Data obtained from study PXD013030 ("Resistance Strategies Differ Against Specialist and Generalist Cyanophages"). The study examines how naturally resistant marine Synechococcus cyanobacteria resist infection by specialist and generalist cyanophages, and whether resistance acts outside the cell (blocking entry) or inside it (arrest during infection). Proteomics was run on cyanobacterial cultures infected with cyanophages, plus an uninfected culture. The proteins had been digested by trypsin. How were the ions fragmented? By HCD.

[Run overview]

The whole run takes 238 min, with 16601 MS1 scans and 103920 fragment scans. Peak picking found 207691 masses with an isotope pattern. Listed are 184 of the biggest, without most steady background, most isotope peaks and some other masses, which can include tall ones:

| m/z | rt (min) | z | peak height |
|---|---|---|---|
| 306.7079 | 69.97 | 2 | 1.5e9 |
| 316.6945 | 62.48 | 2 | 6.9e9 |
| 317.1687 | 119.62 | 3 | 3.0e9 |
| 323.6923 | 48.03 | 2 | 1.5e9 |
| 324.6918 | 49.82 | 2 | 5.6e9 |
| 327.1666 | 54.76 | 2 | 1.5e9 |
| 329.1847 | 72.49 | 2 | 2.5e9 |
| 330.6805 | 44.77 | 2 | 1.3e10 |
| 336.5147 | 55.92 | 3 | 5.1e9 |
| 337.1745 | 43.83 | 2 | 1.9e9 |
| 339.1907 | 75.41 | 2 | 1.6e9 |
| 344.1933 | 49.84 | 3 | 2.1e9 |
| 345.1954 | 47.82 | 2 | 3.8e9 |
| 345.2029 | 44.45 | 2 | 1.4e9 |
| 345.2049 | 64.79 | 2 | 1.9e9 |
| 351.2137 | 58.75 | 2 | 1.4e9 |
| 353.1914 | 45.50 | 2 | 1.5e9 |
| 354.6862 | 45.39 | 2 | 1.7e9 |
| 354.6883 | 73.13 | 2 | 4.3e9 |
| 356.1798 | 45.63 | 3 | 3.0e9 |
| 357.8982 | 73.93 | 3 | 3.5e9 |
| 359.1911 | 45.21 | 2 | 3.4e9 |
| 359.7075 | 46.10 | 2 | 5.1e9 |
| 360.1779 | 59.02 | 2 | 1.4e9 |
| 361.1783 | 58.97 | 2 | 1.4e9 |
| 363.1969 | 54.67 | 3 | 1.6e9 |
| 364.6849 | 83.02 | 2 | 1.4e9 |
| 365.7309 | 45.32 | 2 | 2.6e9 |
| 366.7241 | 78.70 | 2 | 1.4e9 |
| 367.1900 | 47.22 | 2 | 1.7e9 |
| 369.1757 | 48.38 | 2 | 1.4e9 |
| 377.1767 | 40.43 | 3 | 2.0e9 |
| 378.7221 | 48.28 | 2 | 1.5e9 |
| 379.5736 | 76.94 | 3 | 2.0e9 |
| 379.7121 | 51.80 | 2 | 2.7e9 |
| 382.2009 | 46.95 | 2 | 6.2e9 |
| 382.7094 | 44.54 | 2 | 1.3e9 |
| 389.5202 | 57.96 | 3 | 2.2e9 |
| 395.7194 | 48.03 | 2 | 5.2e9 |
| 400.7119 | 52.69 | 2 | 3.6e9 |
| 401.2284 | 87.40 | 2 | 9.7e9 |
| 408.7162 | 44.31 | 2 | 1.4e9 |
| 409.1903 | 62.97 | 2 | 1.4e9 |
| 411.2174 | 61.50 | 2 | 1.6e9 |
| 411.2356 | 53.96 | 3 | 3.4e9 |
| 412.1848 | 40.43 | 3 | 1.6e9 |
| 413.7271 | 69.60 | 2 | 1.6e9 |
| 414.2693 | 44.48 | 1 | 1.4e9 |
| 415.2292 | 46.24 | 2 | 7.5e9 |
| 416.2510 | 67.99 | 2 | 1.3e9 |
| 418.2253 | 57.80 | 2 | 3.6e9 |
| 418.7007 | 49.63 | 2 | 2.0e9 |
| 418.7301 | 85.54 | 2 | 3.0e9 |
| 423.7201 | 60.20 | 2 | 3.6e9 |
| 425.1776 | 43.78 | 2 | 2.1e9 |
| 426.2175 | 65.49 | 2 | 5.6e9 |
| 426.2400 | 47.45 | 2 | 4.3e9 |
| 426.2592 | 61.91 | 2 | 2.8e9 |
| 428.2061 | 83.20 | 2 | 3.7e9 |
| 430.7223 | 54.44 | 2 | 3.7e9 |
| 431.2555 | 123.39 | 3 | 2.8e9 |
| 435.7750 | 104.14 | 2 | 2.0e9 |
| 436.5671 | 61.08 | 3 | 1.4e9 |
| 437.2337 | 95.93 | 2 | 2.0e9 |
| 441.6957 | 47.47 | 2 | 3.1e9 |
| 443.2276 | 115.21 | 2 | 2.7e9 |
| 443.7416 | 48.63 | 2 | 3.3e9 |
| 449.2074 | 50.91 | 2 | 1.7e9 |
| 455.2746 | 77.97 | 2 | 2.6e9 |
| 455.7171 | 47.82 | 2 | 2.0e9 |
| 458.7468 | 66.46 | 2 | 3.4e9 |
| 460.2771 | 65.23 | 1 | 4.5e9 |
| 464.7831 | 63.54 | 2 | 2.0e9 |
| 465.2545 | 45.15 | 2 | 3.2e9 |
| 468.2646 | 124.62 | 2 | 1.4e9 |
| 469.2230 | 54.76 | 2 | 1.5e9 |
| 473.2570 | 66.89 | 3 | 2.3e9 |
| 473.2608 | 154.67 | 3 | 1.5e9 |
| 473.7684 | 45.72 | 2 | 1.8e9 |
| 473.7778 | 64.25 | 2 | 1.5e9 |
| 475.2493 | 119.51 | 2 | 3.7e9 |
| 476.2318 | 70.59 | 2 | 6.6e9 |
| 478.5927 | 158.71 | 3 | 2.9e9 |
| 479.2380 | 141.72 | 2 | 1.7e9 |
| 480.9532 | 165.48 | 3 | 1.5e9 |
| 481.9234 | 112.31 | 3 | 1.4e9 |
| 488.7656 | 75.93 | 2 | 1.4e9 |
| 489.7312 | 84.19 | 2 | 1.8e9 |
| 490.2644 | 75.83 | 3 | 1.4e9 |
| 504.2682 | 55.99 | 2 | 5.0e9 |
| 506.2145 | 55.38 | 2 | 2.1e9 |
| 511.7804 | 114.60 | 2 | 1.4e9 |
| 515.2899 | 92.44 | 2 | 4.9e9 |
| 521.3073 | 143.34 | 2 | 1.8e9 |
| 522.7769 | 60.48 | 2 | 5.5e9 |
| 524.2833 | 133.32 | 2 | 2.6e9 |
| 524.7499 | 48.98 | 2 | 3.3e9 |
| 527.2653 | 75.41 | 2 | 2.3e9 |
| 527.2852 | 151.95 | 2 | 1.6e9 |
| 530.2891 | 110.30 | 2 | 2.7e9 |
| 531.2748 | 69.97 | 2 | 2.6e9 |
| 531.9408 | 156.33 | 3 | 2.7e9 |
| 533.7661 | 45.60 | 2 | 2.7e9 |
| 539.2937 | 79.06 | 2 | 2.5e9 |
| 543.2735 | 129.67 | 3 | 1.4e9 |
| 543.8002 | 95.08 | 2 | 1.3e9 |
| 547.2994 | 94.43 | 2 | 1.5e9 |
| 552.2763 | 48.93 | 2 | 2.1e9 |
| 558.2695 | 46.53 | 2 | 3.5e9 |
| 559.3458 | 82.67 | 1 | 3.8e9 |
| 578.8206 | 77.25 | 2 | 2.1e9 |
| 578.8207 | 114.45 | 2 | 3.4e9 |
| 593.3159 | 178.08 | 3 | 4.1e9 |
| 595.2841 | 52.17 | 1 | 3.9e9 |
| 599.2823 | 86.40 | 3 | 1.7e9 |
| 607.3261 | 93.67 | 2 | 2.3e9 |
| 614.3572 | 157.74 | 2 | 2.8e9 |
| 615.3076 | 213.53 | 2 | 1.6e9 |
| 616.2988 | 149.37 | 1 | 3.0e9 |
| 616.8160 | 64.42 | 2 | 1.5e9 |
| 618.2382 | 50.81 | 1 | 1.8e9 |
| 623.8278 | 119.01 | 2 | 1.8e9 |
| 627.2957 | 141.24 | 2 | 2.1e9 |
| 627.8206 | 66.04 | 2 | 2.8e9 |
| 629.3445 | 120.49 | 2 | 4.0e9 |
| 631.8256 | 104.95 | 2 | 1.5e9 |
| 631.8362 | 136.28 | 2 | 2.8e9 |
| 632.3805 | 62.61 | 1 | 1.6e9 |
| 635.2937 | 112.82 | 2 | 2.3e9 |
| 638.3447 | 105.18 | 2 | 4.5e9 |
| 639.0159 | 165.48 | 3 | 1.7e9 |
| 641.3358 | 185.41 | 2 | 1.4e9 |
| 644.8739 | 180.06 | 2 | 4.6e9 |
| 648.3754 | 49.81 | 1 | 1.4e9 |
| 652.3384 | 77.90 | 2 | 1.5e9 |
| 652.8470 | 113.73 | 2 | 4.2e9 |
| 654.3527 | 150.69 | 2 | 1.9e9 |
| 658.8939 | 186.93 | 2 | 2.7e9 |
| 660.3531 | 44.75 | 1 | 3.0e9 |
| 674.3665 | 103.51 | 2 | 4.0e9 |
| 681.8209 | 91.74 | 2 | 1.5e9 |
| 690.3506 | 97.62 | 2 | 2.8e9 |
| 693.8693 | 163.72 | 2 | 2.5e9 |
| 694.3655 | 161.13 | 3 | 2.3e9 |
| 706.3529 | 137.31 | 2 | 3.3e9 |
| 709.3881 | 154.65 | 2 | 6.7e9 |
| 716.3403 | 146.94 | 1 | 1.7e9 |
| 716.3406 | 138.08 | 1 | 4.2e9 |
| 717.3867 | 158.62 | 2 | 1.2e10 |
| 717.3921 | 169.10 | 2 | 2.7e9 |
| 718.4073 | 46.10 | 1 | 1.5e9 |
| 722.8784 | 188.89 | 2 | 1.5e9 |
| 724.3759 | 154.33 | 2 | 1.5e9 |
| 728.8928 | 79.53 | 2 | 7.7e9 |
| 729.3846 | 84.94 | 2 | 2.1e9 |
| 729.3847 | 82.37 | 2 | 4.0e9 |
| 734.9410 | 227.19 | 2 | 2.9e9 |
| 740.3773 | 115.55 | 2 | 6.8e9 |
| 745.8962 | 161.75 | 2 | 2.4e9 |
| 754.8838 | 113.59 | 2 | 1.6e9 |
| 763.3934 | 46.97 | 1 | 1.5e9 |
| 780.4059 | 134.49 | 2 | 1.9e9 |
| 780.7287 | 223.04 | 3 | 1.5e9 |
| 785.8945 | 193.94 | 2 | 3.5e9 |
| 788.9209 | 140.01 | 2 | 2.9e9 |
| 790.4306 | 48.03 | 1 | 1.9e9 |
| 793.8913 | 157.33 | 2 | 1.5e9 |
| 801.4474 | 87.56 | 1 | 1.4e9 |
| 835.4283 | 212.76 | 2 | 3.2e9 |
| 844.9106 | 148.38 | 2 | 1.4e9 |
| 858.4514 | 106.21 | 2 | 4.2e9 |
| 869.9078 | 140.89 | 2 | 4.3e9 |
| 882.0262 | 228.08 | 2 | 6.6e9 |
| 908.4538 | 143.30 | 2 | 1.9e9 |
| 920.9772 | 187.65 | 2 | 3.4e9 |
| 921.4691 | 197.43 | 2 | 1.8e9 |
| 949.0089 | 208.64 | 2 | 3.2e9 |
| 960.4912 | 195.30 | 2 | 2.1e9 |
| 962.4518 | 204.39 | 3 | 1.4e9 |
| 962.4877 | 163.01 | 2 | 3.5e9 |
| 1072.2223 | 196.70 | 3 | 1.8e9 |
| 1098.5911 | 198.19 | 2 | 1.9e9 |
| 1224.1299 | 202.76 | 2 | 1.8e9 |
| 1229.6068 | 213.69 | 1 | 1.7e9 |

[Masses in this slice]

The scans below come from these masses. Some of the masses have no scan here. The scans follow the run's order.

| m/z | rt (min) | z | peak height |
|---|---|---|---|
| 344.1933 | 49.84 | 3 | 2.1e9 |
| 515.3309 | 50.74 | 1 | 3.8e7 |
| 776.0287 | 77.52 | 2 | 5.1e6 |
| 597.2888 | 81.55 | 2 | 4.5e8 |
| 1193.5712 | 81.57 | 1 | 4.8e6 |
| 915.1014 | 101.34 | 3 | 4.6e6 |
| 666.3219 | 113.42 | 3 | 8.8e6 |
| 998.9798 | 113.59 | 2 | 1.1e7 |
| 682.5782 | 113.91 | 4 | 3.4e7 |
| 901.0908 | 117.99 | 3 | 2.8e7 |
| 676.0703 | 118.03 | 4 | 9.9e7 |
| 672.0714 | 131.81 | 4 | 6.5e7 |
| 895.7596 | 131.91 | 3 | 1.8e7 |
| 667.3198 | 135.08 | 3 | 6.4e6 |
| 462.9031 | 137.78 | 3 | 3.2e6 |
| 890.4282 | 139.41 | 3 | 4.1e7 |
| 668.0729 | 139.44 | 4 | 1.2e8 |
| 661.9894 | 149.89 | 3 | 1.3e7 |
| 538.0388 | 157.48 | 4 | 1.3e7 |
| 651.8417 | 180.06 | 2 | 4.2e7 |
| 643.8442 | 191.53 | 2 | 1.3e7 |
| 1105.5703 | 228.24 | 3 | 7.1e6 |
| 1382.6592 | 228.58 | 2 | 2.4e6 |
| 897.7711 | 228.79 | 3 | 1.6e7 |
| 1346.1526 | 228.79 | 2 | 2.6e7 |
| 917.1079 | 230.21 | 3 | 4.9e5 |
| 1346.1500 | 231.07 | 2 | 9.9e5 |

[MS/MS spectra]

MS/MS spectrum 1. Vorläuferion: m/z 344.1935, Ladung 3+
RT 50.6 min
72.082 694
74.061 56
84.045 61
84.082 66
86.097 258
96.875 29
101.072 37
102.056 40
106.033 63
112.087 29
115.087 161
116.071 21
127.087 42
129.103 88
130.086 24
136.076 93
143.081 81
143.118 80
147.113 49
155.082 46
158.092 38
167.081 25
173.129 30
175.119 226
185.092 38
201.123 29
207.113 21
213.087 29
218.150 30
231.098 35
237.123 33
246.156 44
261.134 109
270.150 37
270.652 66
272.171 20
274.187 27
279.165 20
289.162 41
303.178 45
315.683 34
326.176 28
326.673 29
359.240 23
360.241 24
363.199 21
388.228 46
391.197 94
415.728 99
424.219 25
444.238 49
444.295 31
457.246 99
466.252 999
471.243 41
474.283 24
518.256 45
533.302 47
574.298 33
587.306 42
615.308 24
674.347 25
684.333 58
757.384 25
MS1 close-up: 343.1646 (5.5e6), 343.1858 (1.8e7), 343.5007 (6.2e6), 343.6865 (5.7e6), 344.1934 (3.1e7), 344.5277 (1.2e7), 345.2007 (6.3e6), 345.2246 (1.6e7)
Assignments: y1 +R = 175.119 | y2 +Q = 303.178 | y5 +EEL = 674.347 | y6++ +R = 415.728 | y7++ +T = 466.252 | b2 +VT = 201.123 | b5 +REE = 615.308 | y1-NH3 = 158.092 | y7-H2O++ = 457.246 | a2 = 173.129 | imm(V) = 72.082 | imm(T) = 74.061 | imm(E-H2O) = 84.045 | imm(L/I) = 86.097 | imm(Q) = 101.072 | imm(E) = 102.056 | imm(R-NH3) = 112.087
Ranking:
1. VTREELQR, very strong, 99%

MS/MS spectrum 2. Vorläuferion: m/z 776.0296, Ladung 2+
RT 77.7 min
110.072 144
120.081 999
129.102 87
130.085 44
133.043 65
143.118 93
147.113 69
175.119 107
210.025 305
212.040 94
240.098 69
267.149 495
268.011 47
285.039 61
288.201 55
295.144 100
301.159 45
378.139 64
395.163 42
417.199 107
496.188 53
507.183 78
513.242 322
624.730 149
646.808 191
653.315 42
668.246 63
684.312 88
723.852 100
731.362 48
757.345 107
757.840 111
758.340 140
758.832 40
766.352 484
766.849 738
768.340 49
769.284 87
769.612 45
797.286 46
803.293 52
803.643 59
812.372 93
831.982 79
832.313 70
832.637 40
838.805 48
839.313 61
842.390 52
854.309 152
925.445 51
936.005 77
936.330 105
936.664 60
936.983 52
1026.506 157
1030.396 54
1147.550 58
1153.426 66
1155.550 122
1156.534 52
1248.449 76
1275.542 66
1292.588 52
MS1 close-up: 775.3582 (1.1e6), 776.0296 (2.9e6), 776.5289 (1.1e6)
Assignments: -
Ranking: no reliable match

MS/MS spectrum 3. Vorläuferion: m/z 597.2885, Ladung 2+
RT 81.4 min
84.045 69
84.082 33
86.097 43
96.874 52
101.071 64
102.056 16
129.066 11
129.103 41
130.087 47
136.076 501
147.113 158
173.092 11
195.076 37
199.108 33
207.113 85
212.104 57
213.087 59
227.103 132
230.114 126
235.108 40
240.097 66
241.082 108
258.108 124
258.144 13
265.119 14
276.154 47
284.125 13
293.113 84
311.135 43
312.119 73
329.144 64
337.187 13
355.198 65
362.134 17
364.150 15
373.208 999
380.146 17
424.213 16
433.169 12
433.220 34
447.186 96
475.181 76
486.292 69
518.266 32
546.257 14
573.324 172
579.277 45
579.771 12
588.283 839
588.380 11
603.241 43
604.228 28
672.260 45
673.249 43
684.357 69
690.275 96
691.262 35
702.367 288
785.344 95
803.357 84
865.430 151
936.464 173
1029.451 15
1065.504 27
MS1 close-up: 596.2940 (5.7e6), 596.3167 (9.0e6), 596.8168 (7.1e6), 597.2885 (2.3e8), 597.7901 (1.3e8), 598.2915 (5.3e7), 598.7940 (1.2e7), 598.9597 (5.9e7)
Assignments: y1 +K = 147.113 | y2 +E = 276.154 | y3 +P = 373.208 | y4 +I = 486.292 | y5 +S = 573.324 | y6 +E = 702.367 | y7 +Y = 865.430 | y7++ = 433.220 | y8 +A = 936.464 | y9 +E = 1065.504 | b2 +QE = 258.108 | b3 +A = 329.144 | y1-H2O = 129.103 | y1-NH3 = 130.087 | y2-H2O = 258.144 | y3-H2O = 355.198 | y6-H2O = 684.357 | y7-H2O++ = 424.213 | b2-H2O = 240.097 | b2-NH3 = 241.082 | b3-H2O = 311.135 | b3-NH3 = 312.119 | b4-NH3 = 475.181 | b5-H2O = 603.241 | b5-NH3 = 604.228 | b6-H2O = 690.275 | b6-NH3 = 691.262 | b7-H2O = 803.357 | b9-H2O = 1029.451 | a1 = 101.071 | a2 = 230.114 | parent-H2O++ = 588.283 | internal PE-CO = 199.108 | internal AY-CO = 207.113 | internal PE = 227.103 | internal AY = 235.108 | internal YE-CO = 265.119 | internal YE = 293.113 | internal YES-H2O = 362.134 | internal EAY = 364.150 | internal YES = 380.146 | imm(E-H2O) = 84.045 | imm(K-NH3) = 84.082 | imm(L/I) = 86.097 | imm(E) = 102.056 | imm(Y) = 136.076
Ranking:
1. QEAYESIPEK, very strong, 99%

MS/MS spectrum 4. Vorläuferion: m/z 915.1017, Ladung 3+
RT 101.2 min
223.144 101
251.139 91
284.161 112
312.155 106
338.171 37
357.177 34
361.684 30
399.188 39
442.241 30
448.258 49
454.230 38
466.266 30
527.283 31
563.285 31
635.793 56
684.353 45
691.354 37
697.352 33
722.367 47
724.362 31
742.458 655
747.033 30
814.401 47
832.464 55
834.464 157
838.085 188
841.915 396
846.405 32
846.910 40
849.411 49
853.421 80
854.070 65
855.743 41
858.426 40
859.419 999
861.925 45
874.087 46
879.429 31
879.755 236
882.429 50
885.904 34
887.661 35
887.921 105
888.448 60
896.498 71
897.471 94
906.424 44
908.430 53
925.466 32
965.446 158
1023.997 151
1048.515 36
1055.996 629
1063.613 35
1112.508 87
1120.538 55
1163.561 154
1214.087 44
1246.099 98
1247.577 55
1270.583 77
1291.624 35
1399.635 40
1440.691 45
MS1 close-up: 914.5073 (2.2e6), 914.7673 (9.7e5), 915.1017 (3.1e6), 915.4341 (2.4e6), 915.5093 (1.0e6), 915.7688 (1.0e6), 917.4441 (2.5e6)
Assignments: y6 = 722.367 | y6++ = 361.684 | y8 +GE = 908.430 | y9 +G = 965.446 | y10 +F = 1112.508 | y12 +SA = 1270.583 | y12++ = 635.793 | y13 +E = 1399.635 | y16++ +ANL = 849.411 | y20++ = 1055.996 | y22++ +SK = 1163.561 | y10-CH4SO = 1048.515 | y20-CH4SO++ = 1023.997 | internal NLE = 357.177
Ranking:
1. [+42.0106]-M[+15.9949]DLSKPSTQANLESAFGGESM[+15.9949]ANRK, strong, 90%

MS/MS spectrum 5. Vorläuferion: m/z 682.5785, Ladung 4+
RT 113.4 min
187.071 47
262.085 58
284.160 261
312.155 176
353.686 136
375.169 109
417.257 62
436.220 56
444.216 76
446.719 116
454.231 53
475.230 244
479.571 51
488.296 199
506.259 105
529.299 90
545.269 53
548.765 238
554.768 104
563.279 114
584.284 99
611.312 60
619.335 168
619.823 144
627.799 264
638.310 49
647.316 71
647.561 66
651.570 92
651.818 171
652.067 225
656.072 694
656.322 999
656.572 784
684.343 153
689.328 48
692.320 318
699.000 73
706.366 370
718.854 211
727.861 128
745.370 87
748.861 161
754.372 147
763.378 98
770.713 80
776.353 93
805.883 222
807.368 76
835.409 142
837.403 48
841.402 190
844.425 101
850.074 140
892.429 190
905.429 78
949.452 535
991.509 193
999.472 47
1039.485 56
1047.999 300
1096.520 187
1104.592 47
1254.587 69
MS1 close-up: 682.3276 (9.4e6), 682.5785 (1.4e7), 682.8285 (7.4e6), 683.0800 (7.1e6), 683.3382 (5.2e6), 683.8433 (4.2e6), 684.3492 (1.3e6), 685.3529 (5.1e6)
Compared with scan 4, the neutral mass is about 16.00 Da lighter. Moved by the same mass, divided by the ion's charge: that scan's y6 to 706.366, y6++ to 353.686, y8 to 892.429, y9 to 949.452, y10 to 1096.520.
Assignments: y3 +NRK = 417.257 | y4 +A = 488.296 | y5 +M = 619.335 | y6 +S = 706.366 | y6++ = 353.686 | y7 +E = 835.409 | y8 +G = 892.429 | y8++ = 446.719 | y9 +G = 949.452 | y9++ = 475.230 | y10 +F = 1096.520 | y10++ = 548.765 | y11++ +A = 584.284 | y12 +S = 1254.587 | y12++ = 627.799 | y13++ +E = 692.320 | y14++ +L = 748.861 | y15++ +N = 805.883 | y16++ +A = 841.402 | y17++ +Q = 905.429 | y19++ +ST = 999.472 | y20++ +P = 1047.999 | y20+++ = 699.000 | y22+++ +SK = 770.713 | y20-NH3++ = 1039.485 | internal GE = 187.071
Ranking:
1. [+42.0106]-M[+15.9949]DLSKPSTQANLESAFGGESMANRK, strong, 85%
2. M[+15.9949]DLSK[+42.0106]PSTQANLESAFGGESMANRK, very weak, 5%
The doubt is over which residue is modified.

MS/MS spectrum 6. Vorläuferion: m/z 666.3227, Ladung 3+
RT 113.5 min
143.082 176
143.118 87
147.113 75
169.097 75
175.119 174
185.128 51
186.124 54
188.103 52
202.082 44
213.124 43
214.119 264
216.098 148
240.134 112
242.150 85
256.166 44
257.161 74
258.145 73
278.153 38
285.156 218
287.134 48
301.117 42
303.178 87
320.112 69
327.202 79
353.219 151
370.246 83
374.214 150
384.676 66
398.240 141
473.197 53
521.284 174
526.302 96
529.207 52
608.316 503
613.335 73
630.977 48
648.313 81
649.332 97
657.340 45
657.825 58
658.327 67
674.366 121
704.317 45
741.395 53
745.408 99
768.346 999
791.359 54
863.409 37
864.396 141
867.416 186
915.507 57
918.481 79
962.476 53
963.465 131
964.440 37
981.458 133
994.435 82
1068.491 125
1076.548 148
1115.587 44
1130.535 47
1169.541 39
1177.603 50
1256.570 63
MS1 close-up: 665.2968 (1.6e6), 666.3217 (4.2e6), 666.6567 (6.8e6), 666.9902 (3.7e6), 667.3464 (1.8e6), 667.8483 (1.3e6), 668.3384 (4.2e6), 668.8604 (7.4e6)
Assignments: y1 +R = 175.119 | y2 +Q = 303.178 | y3 +A = 374.214 | y4 +F = 521.284 | y5 +S = 608.316 | y6 +C[+57.0215] = 768.346 | y6++ = 384.676 | y7 +V = 867.416 | y8 +N = 981.458 | y9 +S = 1068.491 | y10 +T = 1169.541 | y11 +S = 1256.570 | y18++ = 963.465 | b2 +AA = 143.082 | b3 +A = 214.119 | b4 +A = 285.156 | b5 +L = 398.240 | b6 +Q = 526.302 | b7 +S = 613.335 | b8 +Q = 741.395 | b12 = 1130.535 | y8-NH3 = 964.440 | y14-H2O++ = 791.359 | a3 = 186.124 | a4 = 257.161 | a5 = 370.246 | internal AL = 185.128 | internal QS-CO = 188.103 | internal SN = 202.082 | internal QS = 216.098 | internal LQ = 242.150 | internal AAL = 256.166 | internal AAAL = 327.202
Ranking:
1. AAAALQSQSTSNVC[+57.0215]SFAQR, very strong, 99%

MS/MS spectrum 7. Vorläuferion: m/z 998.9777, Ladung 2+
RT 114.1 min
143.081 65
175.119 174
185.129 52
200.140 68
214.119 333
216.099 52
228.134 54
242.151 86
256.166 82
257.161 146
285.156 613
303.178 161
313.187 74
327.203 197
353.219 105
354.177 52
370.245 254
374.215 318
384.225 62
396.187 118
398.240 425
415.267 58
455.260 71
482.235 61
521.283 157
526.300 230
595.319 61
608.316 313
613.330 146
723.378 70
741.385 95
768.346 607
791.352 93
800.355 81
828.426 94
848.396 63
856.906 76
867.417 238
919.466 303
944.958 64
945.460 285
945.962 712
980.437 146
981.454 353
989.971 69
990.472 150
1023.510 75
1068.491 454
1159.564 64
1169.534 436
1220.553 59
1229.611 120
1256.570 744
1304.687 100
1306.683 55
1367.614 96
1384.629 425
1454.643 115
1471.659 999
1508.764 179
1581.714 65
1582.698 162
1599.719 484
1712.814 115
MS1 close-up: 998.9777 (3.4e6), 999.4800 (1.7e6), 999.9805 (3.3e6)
Same neutral mass as scan 6, in a different charge state. The peaks in common include that scan's y4, y5, y6, y7, y8, y9, y10 and y11.
Assignments: y1 +R = 175.119 | y2 +Q = 303.178 | y3 +A = 374.215 | y4 +F = 521.283 | y5 +S = 608.316 | y6 +C[+57.0215] = 768.346 | y7 +V = 867.417 | y8 +N = 981.454 | y9 +S = 1068.491 | y10 +T = 1169.534 | y11 +S = 1256.570 | y12 +Q = 1384.629 | y13 +S = 1471.659 | y14 +Q = 1599.719 | y14++ = 800.355 | y15 +L = 1712.814 | y15++ = 856.906 | b2 +AA = 143.081 | b3 +A = 214.119 | b4 +A = 285.156 | b5 +L = 398.240 | b6 +Q = 526.300 | b7 +S = 613.330 | b8 +Q = 741.385 | b9 +S = 828.426 | b13 = 1229.611 | y13-NH3 = 1454.643 | y14-H2O = 1581.714 | y14-NH3 = 1582.698 | y14-H2O++ = 791.352 | y15-NH3++ = 848.396 | b7-H2O = 595.319 | b8-H2O = 723.378 | a4 = 257.161 | a5 = 370.245 | parent-H2O++ = 989.971 | parent-NH3++ = 990.472 | internal AL = 185.129 | internal QS = 216.099 | internal LQ = 242.151 | internal AAL = 256.166 | internal ALQ = 313.187 | internal AAAL = 327.203 | internal AALQ = 384.225
Ranking:
1. AAAALQSQSTSNVC[+57.0215]SFAQR, very strong, 99%

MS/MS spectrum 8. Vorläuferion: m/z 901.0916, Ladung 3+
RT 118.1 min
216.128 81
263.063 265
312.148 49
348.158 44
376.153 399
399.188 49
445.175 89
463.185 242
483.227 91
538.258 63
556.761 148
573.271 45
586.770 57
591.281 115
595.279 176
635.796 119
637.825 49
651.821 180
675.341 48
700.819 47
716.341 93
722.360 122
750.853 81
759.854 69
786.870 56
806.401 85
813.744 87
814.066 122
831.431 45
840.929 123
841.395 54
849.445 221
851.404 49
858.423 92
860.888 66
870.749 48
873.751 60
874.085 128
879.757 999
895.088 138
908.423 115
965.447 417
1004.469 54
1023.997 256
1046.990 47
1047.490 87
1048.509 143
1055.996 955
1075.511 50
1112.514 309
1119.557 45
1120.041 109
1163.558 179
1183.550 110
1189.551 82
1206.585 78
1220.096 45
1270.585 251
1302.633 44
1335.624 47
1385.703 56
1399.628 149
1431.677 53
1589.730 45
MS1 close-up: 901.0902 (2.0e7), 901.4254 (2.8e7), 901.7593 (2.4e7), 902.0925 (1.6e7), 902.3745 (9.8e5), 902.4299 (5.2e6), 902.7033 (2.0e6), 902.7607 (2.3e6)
Compared with scan 4, the neutral mass is about 42.03 Da lighter. The peaks in common include that scan's y8, y9, y10, y12, y12++, y13, y20++ and y22++.
Assignments: y6 = 722.360 | y7 +E = 851.404 | y8 +G = 908.423 | y9 +G = 965.447 | y9++ = 483.227 | y10 +F = 1112.514 | y10++ = 556.761 | y11 +A = 1183.550 | y12 +S = 1270.585 | y12++ = 635.796 | y13 +E = 1399.628 | y20++ = 1055.996 | y21++ +K = 1120.041 | y22++ +S = 1163.558 | y23++ +L = 1220.096 | b3 +M[+15.9949]DL = 376.153 | b4 +S = 463.185 | b5 +K = 591.281 | b9 = 1004.469 | b10 +A = 1075.511 | b10++ = 538.258 | b11 +N = 1189.551 | b11++ = 595.279 | b12 +L = 1302.633 | b12++ = 651.821 | b13 +E = 1431.677 | b13++ = 716.341 | b14++ +S = 759.854 | y11-CH4SO = 1119.557 | y12-CH4SO = 1206.585 | y13-CH4SO = 1335.624 | y20-CH4SO++ = 1023.997 | y20-H2O++ = 1046.990 | y20-NH3++ = 1047.490 | b4-CH4SO = 399.188 | b4-H2O = 445.175 | b5-H2O = 573.271 | b11-NH3++ = 586.770 | b14-H2O++ = 750.853 | b15-NH3++ = 786.870 | a3 = 348.158 | parent-CH4SO+++ = 879.757 | parent-H2O+++ = 895.088
Ranking:
1. M[+15.9949]DLSKPSTQANLESAFGGESM[+15.9949]ANRK, very strong, 99%

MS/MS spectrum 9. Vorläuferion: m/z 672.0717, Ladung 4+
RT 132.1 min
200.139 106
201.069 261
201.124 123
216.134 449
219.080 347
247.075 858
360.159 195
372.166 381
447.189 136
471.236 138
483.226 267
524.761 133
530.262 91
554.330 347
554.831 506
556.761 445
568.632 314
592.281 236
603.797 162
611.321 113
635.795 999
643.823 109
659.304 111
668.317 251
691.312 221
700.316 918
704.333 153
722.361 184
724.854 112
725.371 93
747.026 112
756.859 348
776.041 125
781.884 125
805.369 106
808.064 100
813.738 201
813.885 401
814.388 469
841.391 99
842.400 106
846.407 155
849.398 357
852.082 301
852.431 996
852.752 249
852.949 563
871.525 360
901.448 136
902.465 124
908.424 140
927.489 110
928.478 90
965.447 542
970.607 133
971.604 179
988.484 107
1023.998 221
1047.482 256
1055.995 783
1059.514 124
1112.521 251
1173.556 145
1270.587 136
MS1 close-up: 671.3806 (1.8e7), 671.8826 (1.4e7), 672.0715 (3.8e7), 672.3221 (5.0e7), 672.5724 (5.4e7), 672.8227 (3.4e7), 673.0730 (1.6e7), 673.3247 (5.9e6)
Against scan 8, this peptide measures about 16.00 Da lighter. Shared peaks include scan 8's y8, y9, y9++, y10, y10++, y12, y12++ and y20++. Shifted by that mass, divided by the ion's charge: that scan's b3 to 360.159, b4 to 447.189, b9 to 988.484, b10 to 1059.514, b10++ to 530.262.
Assignments: y6 = 722.361 | y8 +GE = 908.424 | y9 +G = 965.447 | y9++ = 483.226 | y10 +F = 1112.521 | y10++ = 556.761 | y11++ +A = 592.281 | y12 +S = 1270.587 | y12++ = 635.795 | y13++ +E = 700.316 | y14++ +L = 756.859 | y15++ +N = 813.885 | y16++ +A = 849.398 | y20++ = 1055.995 | y20+++ = 704.333 | y21+++ +K = 747.026 | y22+++ +S = 776.041 | y23+++ +L = 813.738 | y24+++ +D = 852.082 | b2 +MD = 247.075 | b3 +L = 360.159 | b4 +S = 447.189 | b9 = 988.484 | b10 +A = 1059.514 | b10++ = 530.262 | b11 +N = 1173.556 | b12++ +L = 643.823 | y9-CH4SO = 901.448 | y10-CH4SO++ = 524.761 | y12-CH4SO++ = 603.797 | y13-CH4SO++ = 668.317 | y13-H2O++ = 691.312 | y15-CH4SO++ = 781.884 | y15-NH3++ = 805.369 | y20-CH4SO++ = 1023.998 | y20-NH3++ = 1047.482 | b8-H2O = 842.400 | a2 = 219.080 | internal LS = 201.124 | internal SK = 216.134 | y15++ isotope = 814.388
Ranking:
1. MDLSKPSTQANLESAFGGESM[+15.9949]ANRK, very strong, 99%

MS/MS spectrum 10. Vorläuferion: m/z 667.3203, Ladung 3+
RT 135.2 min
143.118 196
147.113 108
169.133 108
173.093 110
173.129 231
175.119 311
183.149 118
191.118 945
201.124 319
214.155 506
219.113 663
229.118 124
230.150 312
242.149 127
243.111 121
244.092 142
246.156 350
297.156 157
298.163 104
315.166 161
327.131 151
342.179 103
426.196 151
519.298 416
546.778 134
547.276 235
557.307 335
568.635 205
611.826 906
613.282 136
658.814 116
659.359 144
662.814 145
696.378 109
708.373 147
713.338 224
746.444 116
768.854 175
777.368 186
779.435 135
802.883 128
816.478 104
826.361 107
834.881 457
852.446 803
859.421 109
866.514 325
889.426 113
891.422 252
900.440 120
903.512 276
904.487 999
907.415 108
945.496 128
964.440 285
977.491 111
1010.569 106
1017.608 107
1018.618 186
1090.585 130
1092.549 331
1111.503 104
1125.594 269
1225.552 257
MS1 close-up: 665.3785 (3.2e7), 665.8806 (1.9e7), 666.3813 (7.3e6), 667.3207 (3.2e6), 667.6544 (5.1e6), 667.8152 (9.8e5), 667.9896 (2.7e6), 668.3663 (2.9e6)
Assignments: y1 +K = 147.113 | y4 +PM[+15.9949]K = 519.298 | y8 = 907.415 | y9 +G = 964.440 | y10 +F = 1111.503 | y11 +N = 1225.552 | y11++ = 613.282 | y12++ +V = 662.814 | y13++ +T = 713.338 | y14++ +Q = 777.368 | y15++ +D = 834.881 | y16++ +I = 891.422 | b2 +AF = 219.113 | y9-CH4SO = 900.440 | y14-NH3++ = 768.854 | y15-CH4SO++ = 802.883 | y15-NH3++ = 826.361 | y16-CH4SO++ = 859.421 | a2 = 191.118 | internal TVN-H2O = 297.156 | internal TVN = 315.166
Ranking:
1. AFIDQTVNFGASDDPM[+15.9949]KK, very strong, 99%

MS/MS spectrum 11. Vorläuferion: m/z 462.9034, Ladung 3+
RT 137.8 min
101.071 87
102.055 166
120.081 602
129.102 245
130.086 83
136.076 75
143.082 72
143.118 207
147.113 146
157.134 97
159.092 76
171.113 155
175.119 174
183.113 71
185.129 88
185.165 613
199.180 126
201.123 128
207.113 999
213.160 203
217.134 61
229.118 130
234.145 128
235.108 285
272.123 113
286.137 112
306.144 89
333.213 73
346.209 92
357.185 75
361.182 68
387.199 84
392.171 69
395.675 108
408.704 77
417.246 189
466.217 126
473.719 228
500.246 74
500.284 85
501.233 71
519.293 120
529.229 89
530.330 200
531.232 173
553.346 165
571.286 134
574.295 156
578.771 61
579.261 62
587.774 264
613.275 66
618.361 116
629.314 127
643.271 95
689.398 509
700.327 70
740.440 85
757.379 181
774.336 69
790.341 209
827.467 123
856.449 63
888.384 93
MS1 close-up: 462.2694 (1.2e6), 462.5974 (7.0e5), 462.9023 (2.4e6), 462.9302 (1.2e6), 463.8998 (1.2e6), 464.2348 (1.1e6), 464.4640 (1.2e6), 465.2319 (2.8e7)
Assignments: y1 +R = 175.119 | y3 +C[+57.0215]G = 392.171 | y4 +H = 529.229 | y5 +N = 643.271 | y6 +F = 790.341 | y6++ = 395.675 | y8++ +GV = 473.719 | y9++ +D = 531.232 | y10++ +L = 587.774 | b2 +LV = 213.160 | y10-H2O++ = 578.771 | y10-NH3++ = 579.261 | a2 = 185.165 | internal DGV = 272.123 | internal LDG = 286.137 | imm(F) = 120.081
Ranking:
1. LVLDGVFNHC[+57.0215]GR, very strong, 99%

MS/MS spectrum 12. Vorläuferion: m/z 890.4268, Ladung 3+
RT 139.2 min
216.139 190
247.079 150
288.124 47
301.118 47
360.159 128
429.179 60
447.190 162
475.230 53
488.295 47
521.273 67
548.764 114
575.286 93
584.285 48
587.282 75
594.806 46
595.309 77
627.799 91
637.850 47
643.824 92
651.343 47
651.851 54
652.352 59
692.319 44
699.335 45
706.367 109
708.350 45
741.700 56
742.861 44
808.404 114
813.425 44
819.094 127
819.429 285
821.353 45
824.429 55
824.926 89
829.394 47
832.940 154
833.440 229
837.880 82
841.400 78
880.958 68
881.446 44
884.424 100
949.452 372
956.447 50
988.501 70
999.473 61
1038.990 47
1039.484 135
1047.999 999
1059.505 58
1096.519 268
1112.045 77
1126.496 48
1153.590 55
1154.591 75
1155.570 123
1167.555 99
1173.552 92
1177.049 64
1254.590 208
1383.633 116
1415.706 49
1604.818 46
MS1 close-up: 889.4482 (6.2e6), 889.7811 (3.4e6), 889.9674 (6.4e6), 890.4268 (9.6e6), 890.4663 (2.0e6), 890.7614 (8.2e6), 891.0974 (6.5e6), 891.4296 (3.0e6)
Relative to scan 9, this peptide measures about 16.00 Da lighter. The peaks in common include that scan's b3, b4, b10, b11 and b12++. Moved by the same mass, divided by the ion's charge: scan 9's y6 to 706.367, y9 to 949.452, y9++ to 475.230, y10 to 1096.519, y10++ to 548.764.
Assignments: y4 = 488.295 | y6 +SM = 706.367 | y9 +GGE = 949.452 | y9++ = 475.230 | y10 +F = 1096.519 | y10++ = 548.764 | y11 +A = 1167.555 | y11++ = 584.285 | y12 +S = 1254.590 | y12++ = 627.799 | y13 +E = 1383.633 | y13++ = 692.319 | y16++ +ANL = 841.400 | y19++ +STQ = 999.473 | y20++ +P = 1047.999 | y21++ +K = 1112.045 | y22++ +S = 1155.570 | y23+++ +L = 808.404 | b3 +MDL = 360.159 | b4 +S = 447.190 | b5 +K = 575.286 | b10 = 1059.505 | b11 +N = 1173.552 | b11++ = 587.282 | b12++ +L = 643.824 | b13++ +E = 708.350 | y20-H2O++ = 1038.990 | y20-NH3++ = 1039.484 | b4-H2O = 429.179 | b13-H2O++ = 699.335 | b14-H2O++ = 742.861 | parent-H2O+++ = 884.424
Ranking:
1. MDLSKPSTQANLESAFGGESMANRK, very strong, 99%

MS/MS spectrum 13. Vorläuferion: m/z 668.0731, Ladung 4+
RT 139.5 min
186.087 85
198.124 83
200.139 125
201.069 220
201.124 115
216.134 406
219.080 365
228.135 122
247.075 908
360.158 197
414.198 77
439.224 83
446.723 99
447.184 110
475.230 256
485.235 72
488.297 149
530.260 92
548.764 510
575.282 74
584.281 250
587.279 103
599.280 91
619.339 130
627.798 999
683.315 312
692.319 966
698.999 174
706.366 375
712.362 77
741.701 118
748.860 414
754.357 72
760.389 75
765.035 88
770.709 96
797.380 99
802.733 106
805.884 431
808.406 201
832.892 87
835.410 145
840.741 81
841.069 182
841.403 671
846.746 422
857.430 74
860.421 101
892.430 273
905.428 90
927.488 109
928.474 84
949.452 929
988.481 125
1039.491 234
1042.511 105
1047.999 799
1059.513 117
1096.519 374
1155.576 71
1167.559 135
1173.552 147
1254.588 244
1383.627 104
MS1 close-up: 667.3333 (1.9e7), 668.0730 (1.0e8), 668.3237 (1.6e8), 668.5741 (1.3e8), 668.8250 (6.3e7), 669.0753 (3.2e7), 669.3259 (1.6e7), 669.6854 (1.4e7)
Same neutral mass as scan 12, in a different charge state and at about the same time. Recurring here: scan 12's y11++, y12, y12++, y13, y13++, y16++, y20++ and y23+++.
Assignments: y4 = 488.297 | y5 +M = 619.339 | y6 +S = 706.366 | y7 +E = 835.410 | y8 +G = 892.430 | y8++ = 446.723 | y9 +G = 949.452 | y9++ = 475.230 | y10 +F = 1096.519 | y10++ = 548.764 | y11 +A = 1167.559 | y11++ = 584.281 | y12 +S = 1254.588 | y12++ = 627.798 | y13 +E = 1383.627 | y13++ = 692.319 | y14++ +L = 748.860 | y15++ +N = 805.884 | y16++ +A = 841.403 | y17++ +Q = 905.428 | y20++ +PST = 1047.999 | y20+++ = 698.999 | y21+++ +K = 741.701 | y22+++ +S = 770.709 | y23+++ +L = 808.406 | y24+++ +D = 846.746 | b2 +MD = 247.075 | b3 +L = 360.158 | b5 +SK = 575.282 | b8 +PST = 860.421 | b9 +Q = 988.481 | b10 +A = 1059.513 | b10++ = 530.260 | b11 +N = 1173.552 | b11++ = 587.279 | y13-H2O++ = 683.315 | y16-NH3++ = 832.892 | y20-NH3++ = 1039.491 | a2 = 219.080 | internal AN = 186.087 | internal SK-H2O = 198.124 | internal NL-CO = 200.139 | internal LS = 201.124 | internal SK = 216.134 | internal NL = 228.135 | internal PSTQ = 414.198 | internal PSTQA = 485.235 | internal PSTQAN = 599.280
Ranking:
1. MDLSKPSTQANLESAFGGESMANRK, very strong, 99%

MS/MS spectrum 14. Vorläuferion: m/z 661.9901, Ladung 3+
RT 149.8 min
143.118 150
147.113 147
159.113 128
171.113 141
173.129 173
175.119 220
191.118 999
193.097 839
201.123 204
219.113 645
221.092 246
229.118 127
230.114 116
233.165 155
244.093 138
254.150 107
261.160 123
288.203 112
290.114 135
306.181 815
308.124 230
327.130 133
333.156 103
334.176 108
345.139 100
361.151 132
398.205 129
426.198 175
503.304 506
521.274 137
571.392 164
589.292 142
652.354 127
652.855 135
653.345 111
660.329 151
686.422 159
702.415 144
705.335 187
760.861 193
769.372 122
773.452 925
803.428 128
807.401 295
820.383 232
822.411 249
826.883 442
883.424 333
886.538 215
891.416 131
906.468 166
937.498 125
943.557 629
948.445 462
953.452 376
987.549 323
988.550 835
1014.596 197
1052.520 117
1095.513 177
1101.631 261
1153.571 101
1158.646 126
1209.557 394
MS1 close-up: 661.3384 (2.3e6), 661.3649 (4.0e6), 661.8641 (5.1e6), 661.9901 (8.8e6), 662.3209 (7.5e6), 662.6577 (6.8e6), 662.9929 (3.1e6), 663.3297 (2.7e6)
Against scan 10, this peptide measures about 15.99 Da lighter. The peaks in common include that scan's b2 and y1. Moved by the same mass: that scan's y4 to 503.304, y8 to 891.416, y9 to 948.445, y10 to 1095.513, y11 to 1209.557.
Assignments: y1 +K = 147.113 | y4 +PMK = 503.304 | y7 +SDD = 820.383 | y8 +A = 891.416 | y9 +G = 948.445 | y10 +F = 1095.513 | y11 +N = 1209.557 | y13++ +TV = 705.335 | y14++ +Q = 769.372 | y15++ +D = 826.883 | y16++ +I = 883.424 | b2 +AF = 219.113 | y14-NH3++ = 760.861 | a2 = 191.118 | internal DQT-H2O = 327.130 | internal DQT = 345.139
Ranking:
1. AFIDQTVNFGASDDPMKK, very strong, 99%
Another precursor seems to contribute: YGSAGISDVLIAR, charge 2, m/z 661.36; its peaks: y1 = 175.119 | b2 = 221.092 | b3 = 308.124 | y5 = 571.392 | y6 = 686.422 | y7 = 773.452 | y8 = 886.538 | y9 = 943.557 | y10 = 1014.596 | y11 = 1101.631 | y12 = 1158.646

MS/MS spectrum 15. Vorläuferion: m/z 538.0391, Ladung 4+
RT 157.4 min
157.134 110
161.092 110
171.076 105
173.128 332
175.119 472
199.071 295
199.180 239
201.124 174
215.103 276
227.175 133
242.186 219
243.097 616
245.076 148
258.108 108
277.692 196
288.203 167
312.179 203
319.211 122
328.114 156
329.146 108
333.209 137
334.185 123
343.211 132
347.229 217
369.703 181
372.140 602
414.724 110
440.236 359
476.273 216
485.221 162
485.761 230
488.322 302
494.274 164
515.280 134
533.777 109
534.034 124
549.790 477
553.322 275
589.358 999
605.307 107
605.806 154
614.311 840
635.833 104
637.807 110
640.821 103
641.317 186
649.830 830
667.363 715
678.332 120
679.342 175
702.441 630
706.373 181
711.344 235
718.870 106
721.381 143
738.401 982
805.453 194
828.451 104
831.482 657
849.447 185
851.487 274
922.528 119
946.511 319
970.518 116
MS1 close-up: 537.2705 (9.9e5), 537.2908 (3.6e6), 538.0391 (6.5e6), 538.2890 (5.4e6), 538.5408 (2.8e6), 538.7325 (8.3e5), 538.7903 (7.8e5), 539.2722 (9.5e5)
Assignments: y1 +R = 175.119 | y2 +H = 312.179 | y3 +Q = 440.236 | y4 +L = 553.322 | y5 +N = 667.363 | y5++ = 334.185 | y6 +A = 738.401 | y6++ = 369.703 | y7 +I = 851.487 | y8 +A = 922.528 | y13++ = 718.870 | b7++ = 414.724 | b9 +AA = 970.518 | b9++ = 485.761 | b10++ +Q = 549.790 | b11++ +E = 614.311 | b12++ +A = 649.830 | b13++ +I = 706.373 | y6-NH3 = 721.381 | b11-H2O++ = 605.307 | b12-H2O++ = 640.821 | b12-NH3++ = 641.317 | parent-NH3++++ = 533.777 | internal QE = 258.108 | internal AQE = 329.146 | b11-H2O++ isotope = 605.806
Ranking:
1. SRKPLMDAAQEAIANLQHR, very strong, 99%

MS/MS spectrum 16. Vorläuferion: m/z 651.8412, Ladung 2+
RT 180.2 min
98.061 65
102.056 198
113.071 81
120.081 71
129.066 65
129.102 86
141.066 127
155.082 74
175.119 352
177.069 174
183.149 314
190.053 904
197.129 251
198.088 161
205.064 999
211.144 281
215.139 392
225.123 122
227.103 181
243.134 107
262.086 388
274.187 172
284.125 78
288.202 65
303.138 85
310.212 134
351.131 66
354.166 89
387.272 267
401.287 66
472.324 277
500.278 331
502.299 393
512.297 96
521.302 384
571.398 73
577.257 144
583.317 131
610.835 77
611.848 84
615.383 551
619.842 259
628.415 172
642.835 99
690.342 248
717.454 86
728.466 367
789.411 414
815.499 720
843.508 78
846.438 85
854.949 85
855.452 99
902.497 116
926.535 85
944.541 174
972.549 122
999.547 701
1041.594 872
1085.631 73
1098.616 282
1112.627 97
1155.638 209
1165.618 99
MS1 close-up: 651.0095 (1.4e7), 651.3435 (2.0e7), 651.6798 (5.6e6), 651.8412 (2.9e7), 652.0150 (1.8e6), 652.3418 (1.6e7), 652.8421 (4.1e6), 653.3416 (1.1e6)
Assignments: y1 +R = 175.119 | y2 +V = 274.187 | y3 +I = 387.272 | y4 +D = 502.299 | y5 +L = 615.383 | y6 +L = 728.466 | y7 +S = 815.499 | y8 +E = 944.541 | y9 +P = 1041.594 | y9++ = 521.302 | y10 +G = 1098.616 | y11 +G = 1155.638 | b2 +M[+15.9949]G = 205.064 | b3 +G = 262.086 | y8-H2O = 926.535 | y9-H2O++ = 512.297 | b2-CH4SO = 141.066 | b3-CH4SO = 198.088 | a2 = 177.069 | parent-CH4SO++ = 619.842 | parent-H2O++ = 642.835 | internal GP = 155.082 | internal PE = 227.103 | internal GPE = 284.125 | imm(E) = 102.056
Ranking:
1. M[+15.9949]GGPESLLDIVR, very strong, 99%
Another precursor seems to contribute: EIELEDHIENTGVALIR, charge 3, m/z 651.01; its peaks: b2 = 243.134 | y2 = 288.202 | y3 = 401.287 | y4 = 472.324 | y6 = 628.415 | y8 = 843.508 | y9 = 972.549 | y10 = 1085.631

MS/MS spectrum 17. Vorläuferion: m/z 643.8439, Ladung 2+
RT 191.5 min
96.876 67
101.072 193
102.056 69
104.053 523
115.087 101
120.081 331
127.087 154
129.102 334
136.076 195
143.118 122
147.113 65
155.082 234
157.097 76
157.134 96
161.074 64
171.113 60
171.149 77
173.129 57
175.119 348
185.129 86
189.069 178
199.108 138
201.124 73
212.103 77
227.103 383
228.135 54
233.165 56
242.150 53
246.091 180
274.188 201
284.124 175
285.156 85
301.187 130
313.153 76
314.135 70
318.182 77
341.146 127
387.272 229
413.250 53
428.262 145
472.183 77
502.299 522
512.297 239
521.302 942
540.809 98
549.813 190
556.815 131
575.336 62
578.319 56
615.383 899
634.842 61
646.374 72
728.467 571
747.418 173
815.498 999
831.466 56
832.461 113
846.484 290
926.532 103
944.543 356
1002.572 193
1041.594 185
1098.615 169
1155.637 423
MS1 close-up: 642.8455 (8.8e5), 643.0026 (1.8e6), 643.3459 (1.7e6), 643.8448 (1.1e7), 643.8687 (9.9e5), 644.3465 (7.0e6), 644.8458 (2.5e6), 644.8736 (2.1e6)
Against scan 16, the neutral mass is about 15.99 Da lighter. Recurring here: that scan's y5, y6, y7, y8, y9, y9++, y10 and y11. Shifted by that mass: that scan's b2 to 189.069, b3 to 246.091.
Assignments: y1 +R = 175.119 | y2 +V = 274.188 | y3 +I = 387.272 | y4 +D = 502.299 | y5 +L = 615.383 | y6 +L = 728.467 | y7 +S = 815.498 | y8 +E = 944.543 | y9 +P = 1041.594 | y9++ = 521.302 | y10 +G = 1098.615 | y10++ = 549.813 | y11 +G = 1155.637 | y11++ = 578.319 | b2 +MG = 189.069 | b3 +G = 246.091 | b5 +PE = 472.183 | y8-H2O = 926.532 | y9-H2O++ = 512.297 | y10-H2O++ = 540.809 | a2 = 161.074 | parent-H2O++ = 634.842 | internal GP-CO = 127.087 | internal GP = 155.082 | internal SL-CO = 173.129 | internal PE-CO = 199.108 | internal SL = 201.124 | internal GGP = 212.103 | internal PE = 227.103 | internal GPE = 284.124 | internal PES = 314.135 | internal GGPE = 341.146 | imm(E) = 102.056 | imm(M) = 104.053
Ranking:
1. MGGPESLLDIVR, very strong, 99%

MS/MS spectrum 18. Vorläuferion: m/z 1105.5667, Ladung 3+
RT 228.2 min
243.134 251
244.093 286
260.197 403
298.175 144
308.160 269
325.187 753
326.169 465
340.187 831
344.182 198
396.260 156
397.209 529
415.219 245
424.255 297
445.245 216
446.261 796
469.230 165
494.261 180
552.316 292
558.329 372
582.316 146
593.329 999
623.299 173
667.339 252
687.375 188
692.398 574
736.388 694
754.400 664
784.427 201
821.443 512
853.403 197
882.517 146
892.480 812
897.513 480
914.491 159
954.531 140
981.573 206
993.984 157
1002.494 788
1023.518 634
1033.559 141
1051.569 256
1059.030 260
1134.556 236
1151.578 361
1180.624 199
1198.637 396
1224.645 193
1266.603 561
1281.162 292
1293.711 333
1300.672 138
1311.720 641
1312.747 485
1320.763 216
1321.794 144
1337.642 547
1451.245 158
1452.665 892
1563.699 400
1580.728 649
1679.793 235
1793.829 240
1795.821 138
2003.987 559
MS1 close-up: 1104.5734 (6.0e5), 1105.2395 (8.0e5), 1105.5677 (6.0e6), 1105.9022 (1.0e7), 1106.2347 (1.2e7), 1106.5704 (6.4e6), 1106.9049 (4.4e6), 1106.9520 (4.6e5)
Assignments: y2 +IK = 260.197 | y4 +GE = 446.261 | y5 +F = 593.329 | y6 +V = 692.398 | y7 +E = 821.443 | y8 +A = 892.480 | y9 +M = 1023.518 | y10 +Q = 1151.578 | y11 +D = 1266.603 | y12 +A = 1337.642 | y13 +D = 1452.665 | y14 +Q = 1580.728 | y15 +V = 1679.793 | y16 +N = 1793.829 | y18 +PL = 2003.987 | y18++ = 1002.494 | y19++ +L = 1059.030 | y23++ = 1281.162 | b2 +EL = 243.134 | b3 +T = 344.182 | b4 +A = 415.219 | b7 +PLE = 754.400 | b10 +PSL = 1051.569 | b11 +F = 1198.637 | b12 +L = 1311.720 | y10-NH3 = 1134.556 | y14-NH3 = 1563.699 | y18-NH3++ = 993.984 | b3-H2O = 326.169 | b4-H2O = 397.209 | b5-H2O = 494.261 | b7-H2O = 736.388 | b10-H2O = 1033.559 | b11-H2O = 1180.624 | b12-H2O = 1293.711 | internal QD = 244.093 | internal PSL = 298.175 | internal PLN = 325.187 | internal PLE = 340.187 | internal PLNV = 424.255 | internal PSLF = 445.245 | internal PLNVQ = 552.316 | internal PSLFL = 558.329 | internal PLNVQD = 667.339
Ranking:
1. ELTAPLEPSLFLPLNVQDADQMAEVFGEIK, very strong, 99%

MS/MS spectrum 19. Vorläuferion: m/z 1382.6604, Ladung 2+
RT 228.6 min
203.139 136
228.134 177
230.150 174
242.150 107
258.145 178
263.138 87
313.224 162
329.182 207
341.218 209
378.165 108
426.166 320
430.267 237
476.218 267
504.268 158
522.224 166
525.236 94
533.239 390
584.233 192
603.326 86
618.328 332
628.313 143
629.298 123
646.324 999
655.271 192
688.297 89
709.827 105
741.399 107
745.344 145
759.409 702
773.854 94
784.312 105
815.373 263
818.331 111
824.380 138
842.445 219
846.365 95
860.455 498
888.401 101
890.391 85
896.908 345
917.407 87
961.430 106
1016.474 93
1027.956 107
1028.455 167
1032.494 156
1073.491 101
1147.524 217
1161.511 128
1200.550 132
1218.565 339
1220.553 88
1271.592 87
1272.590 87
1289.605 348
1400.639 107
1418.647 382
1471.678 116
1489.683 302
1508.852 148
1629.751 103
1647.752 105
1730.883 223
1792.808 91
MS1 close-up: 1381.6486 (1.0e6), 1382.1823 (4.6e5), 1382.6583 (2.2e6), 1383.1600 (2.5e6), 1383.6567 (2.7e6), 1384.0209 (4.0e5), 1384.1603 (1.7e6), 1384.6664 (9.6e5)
Assignments: y2 +LA = 203.139 | y5 +VGA = 430.267 | b2 +[+57.0215]-TV = 258.145 | b3 +A = 329.182 | b4 +M[+15.9949] = 476.218 | b5 +G = 533.239 | b6 +L = 646.324 | b7 +L = 759.409 | b8 +T = 860.455 | b10 +GD = 1032.494 | b11 +D = 1147.524 | b12 +A = 1218.565 | b13 +A = 1289.605 | b14 +E = 1418.647 | b15 +A = 1489.683 | b17 +GT = 1647.752 | b6-H2O = 628.313 | b7-H2O = 741.399 | b8-H2O = 842.445 | b12-H2O = 1200.550 | b13-H2O = 1271.592 | b14-H2O = 1400.639 | b15-H2O = 1471.678 | b17-H2O = 1629.751 | b18-H2O = 1792.808 | a2 = 230.150 | a6 = 618.328 | internal VGA = 228.134 | internal GAL = 242.150 | internal YV = 263.138 | internal VGAL = 341.218 | internal DYV = 378.165 | internal YFD = 426.166 | internal FDYV = 525.236 | b13-H2O isotope = 1272.590
Ranking:
1. [+57.0215]-TVAM[+15.9949]GLLTGDDAAEAGTYFDYVVGALA, moderate, 75%
2. another sequence or form, very weak, 25%

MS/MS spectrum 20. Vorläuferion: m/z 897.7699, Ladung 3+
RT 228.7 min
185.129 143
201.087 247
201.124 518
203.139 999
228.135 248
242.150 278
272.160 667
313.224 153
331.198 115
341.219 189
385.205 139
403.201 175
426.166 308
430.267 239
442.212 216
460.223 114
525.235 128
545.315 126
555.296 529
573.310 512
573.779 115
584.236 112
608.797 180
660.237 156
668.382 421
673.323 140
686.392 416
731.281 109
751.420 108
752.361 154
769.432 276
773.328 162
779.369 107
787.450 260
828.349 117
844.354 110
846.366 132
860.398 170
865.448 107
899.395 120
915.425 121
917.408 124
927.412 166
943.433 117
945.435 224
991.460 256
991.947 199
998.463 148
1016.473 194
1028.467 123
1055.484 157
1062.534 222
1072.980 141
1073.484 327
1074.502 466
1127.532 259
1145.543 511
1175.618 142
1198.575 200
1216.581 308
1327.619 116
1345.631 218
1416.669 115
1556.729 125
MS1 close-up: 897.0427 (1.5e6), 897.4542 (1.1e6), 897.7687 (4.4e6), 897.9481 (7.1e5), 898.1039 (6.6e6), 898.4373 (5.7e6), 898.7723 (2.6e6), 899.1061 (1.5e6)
Assignments: y2 +LA = 203.139 | y4 +GA = 331.198 | y5 +V = 430.267 | b2 +TV = 201.124 | b3 +A = 272.160 | b4 +M = 403.201 | b5 +G = 460.223 | b6 +L = 573.310 | b7 +L = 686.392 | b12 = 1145.543 | b13 +A = 1216.581 | b14 +E = 1345.631 | b15 +A = 1416.669 | y2-H2O = 185.129 | b5-H2O = 442.212 | b6-H2O = 555.296 | b7-H2O = 668.382 | b8-H2O = 769.432 | b12-H2O = 1127.532 | b13-H2O = 1198.575 | b14-H2O = 1327.619 | b17-H2O = 1556.729 | a6 = 545.315 | internal AE = 201.087 | internal VGA = 228.135 | internal GAL = 242.150 | internal VGAL = 341.219 | internal YFD = 426.166 | internal FDYV = 525.235
Ranking:
1. TVAMGLLTGDDAAEAGTYFDYVVGALA, very strong, 99%

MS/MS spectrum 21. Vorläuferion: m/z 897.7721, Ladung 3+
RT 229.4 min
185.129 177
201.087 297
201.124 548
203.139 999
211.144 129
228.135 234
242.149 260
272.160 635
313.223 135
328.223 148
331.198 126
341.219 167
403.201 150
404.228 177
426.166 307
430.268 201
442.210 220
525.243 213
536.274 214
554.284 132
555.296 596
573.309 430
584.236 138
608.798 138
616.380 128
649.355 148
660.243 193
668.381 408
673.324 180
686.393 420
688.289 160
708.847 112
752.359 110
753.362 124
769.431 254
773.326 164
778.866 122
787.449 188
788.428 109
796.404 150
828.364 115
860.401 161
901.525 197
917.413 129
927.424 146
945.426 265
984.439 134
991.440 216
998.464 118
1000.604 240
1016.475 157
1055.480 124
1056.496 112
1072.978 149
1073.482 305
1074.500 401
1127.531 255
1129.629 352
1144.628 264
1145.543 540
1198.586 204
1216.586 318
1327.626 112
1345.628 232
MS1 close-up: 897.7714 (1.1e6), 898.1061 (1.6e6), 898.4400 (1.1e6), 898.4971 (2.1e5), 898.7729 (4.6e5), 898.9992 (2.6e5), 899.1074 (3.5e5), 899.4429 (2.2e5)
Same precursor as scan 20. The peaks in common include that scan's b6, b7, b12, b13, b14, y2, y4 and y5.
Assignments: y2 +LA = 203.139 | y4 +GA = 331.198 | y5 +V = 430.268 | b2 +TV = 201.124 | b3 +A = 272.160 | b4 +M = 403.201 | b6 +GL = 573.309 | b7 +L = 686.393 | b8 +T = 787.449 | b11 +GDD = 1074.500 | b12 +A = 1145.543 | b13 +A = 1216.586 | b14 +E = 1345.628 | y2-H2O = 185.129 | b5-H2O = 442.210 | b6-H2O = 555.296 | b7-H2O = 668.381 | b8-H2O = 769.431 | b11-H2O = 1056.496 | b12-H2O = 1127.531 | b13-H2O = 1198.586 | b14-H2O = 1327.626 | internal AE = 201.087 | internal VGA = 228.135 | internal GAL = 242.149 | internal LLT = 328.223 | internal VGAL = 341.219 | internal YFD = 426.166
Ranking:
1. TVAMGLLTGDDAAEAGTYFDYVVGALA, very strong, 99%

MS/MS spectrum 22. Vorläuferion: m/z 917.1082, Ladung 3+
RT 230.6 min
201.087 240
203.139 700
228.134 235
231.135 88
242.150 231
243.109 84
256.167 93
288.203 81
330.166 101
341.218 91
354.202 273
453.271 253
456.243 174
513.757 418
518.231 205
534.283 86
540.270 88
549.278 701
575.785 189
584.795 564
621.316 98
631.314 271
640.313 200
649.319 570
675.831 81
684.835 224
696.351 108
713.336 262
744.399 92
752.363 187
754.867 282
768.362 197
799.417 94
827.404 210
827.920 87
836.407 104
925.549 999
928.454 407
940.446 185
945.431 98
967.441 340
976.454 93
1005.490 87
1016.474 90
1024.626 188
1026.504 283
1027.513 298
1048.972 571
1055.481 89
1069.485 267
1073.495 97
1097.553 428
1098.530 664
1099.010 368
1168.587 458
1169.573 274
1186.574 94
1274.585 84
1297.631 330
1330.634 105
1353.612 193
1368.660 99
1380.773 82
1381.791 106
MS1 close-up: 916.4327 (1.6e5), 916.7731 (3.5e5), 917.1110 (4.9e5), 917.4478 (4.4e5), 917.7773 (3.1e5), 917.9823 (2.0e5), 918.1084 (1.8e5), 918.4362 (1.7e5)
Assignments: y2 +LA = 203.139 | b5 = 518.231 | b6 +L = 631.314 | b7 +L = 744.399 | b13 = 1274.585 | y3-H2O = 256.167
Ranking:
1. [+42.0106]-TVAM[+15.9949]GLLTGDDAAEAGTYFDYVVGALA, very weak, 30%
2. another sequence or form, moderate, 70%

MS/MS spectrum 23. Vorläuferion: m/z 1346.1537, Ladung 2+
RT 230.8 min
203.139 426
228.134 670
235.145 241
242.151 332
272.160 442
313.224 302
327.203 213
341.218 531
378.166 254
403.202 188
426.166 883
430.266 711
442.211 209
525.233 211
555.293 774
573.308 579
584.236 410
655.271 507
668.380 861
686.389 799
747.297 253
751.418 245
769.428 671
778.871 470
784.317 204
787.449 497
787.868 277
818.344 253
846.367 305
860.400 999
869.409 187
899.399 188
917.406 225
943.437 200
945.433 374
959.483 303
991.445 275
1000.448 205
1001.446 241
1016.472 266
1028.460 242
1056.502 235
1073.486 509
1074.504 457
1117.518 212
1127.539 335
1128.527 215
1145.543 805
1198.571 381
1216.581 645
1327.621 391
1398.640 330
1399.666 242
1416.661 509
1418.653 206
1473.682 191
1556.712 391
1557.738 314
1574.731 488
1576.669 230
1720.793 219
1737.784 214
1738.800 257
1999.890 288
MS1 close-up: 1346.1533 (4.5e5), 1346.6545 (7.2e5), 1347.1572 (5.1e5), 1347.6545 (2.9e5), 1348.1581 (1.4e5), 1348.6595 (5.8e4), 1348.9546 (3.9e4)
Same neutral mass as scan 21, at another charge. Shared peaks include that scan's b6, b7, b8, b11, b12, b13, y2 and y5.
Assignments: y2 +LA = 203.139 | y5 +VGA = 430.266 | b3 +TVA = 272.160 | b4 +M = 403.202 | b6 +GL = 573.308 | b7 +L = 686.389 | b8 +T = 787.449 | b10 +GD = 959.483 | b11 +D = 1074.504 | b12 +A = 1145.543 | b13 +A = 1216.581 | b15 +EA = 1416.661 | b16 +G = 1473.682 | b17 +T = 1574.731 | b18 +Y = 1737.784 | b20 +FD = 1999.890 | b5-H2O = 442.211 | b6-H2O = 555.293 | b7-H2O = 668.380 | b8-H2O = 769.428 | b11-H2O = 1056.502 | b12-H2O = 1127.539 | b13-H2O = 1198.571 | b14-H2O = 1327.621 | b15-H2O = 1398.640 | b17-H2O = 1556.712 | internal VGA = 228.134 | internal GAL = 242.151 | internal VVGA = 327.203 | internal VGAL = 341.218 | internal DYV = 378.166 | internal YFD = 426.166 | internal FDYV = 525.233 | b18 isotope = 1738.800
Ranking:
1. TVAMGLLTGDDAAEAGTYFDYVVGALA, very strong, 99%

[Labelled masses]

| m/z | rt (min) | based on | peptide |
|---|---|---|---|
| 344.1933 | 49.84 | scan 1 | VTREELQR |
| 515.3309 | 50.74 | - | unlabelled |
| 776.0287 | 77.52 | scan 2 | unlabelled |
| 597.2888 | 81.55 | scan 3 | QEAYESIPEK |
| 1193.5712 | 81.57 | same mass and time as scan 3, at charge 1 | QEAYESIPEK |
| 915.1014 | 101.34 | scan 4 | [+42.0106]-M[+15.9949]DLSKPSTQANLESAFGGESM[+15.9949]ANRK |
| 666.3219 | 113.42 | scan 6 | AAAALQSQSTSNVC[+57.0215]SFAQR |
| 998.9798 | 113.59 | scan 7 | AAAALQSQSTSNVC[+57.0215]SFAQR |
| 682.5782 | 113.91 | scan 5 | [+42.0106]-M[+15.9949]DLSKPSTQANLESAFGGESMANRK (site uncertain) |
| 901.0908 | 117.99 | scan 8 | M[+15.9949]DLSKPSTQANLESAFGGESM[+15.9949]ANRK |
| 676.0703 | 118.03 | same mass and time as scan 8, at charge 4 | M[+15.9949]DLSKPSTQANLESAFGGESM[+15.9949]ANRK |
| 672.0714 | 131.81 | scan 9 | MDLSKPSTQANLESAFGGESM[+15.9949]ANRK |
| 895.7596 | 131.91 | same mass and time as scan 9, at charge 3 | MDLSKPSTQANLESAFGGESM[+15.9949]ANRK |
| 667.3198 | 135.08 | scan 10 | AFIDQTVNFGASDDPM[+15.9949]KK |
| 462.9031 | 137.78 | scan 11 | LVLDGVFNHC[+57.0215]GR |
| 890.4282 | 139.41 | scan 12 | MDLSKPSTQANLESAFGGESMANRK |
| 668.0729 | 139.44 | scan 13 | MDLSKPSTQANLESAFGGESMANRK |
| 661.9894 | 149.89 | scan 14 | AFIDQTVNFGASDDPMKK |
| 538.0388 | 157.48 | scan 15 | SRKPLMDAAQEAIANLQHR |
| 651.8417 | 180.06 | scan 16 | M[+15.9949]GGPESLLDIVR |
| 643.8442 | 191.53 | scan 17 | MGGPESLLDIVR |
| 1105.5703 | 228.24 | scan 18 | ELTAPLEPSLFLPLNVQDADQMAEVFGEIK |
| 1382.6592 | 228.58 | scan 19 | [+57.0215]-TVAM[+15.9949]GLLTGDDAAEAGTYFDYVVGALA (uncertain) |
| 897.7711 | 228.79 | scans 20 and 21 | TVAMGLLTGDDAAEAGTYFDYVVGALA |
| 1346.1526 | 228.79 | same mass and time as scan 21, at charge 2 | TVAMGLLTGDDAAEAGTYFDYVVGALA |
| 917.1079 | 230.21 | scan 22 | [+42.0106]-TVAM[+15.9949]GLLTGDDAAEAGTYFDYVVGALA (only a guess) |
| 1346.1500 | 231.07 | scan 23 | TVAMGLLTGDDAAEAGTYFDYVVGALA |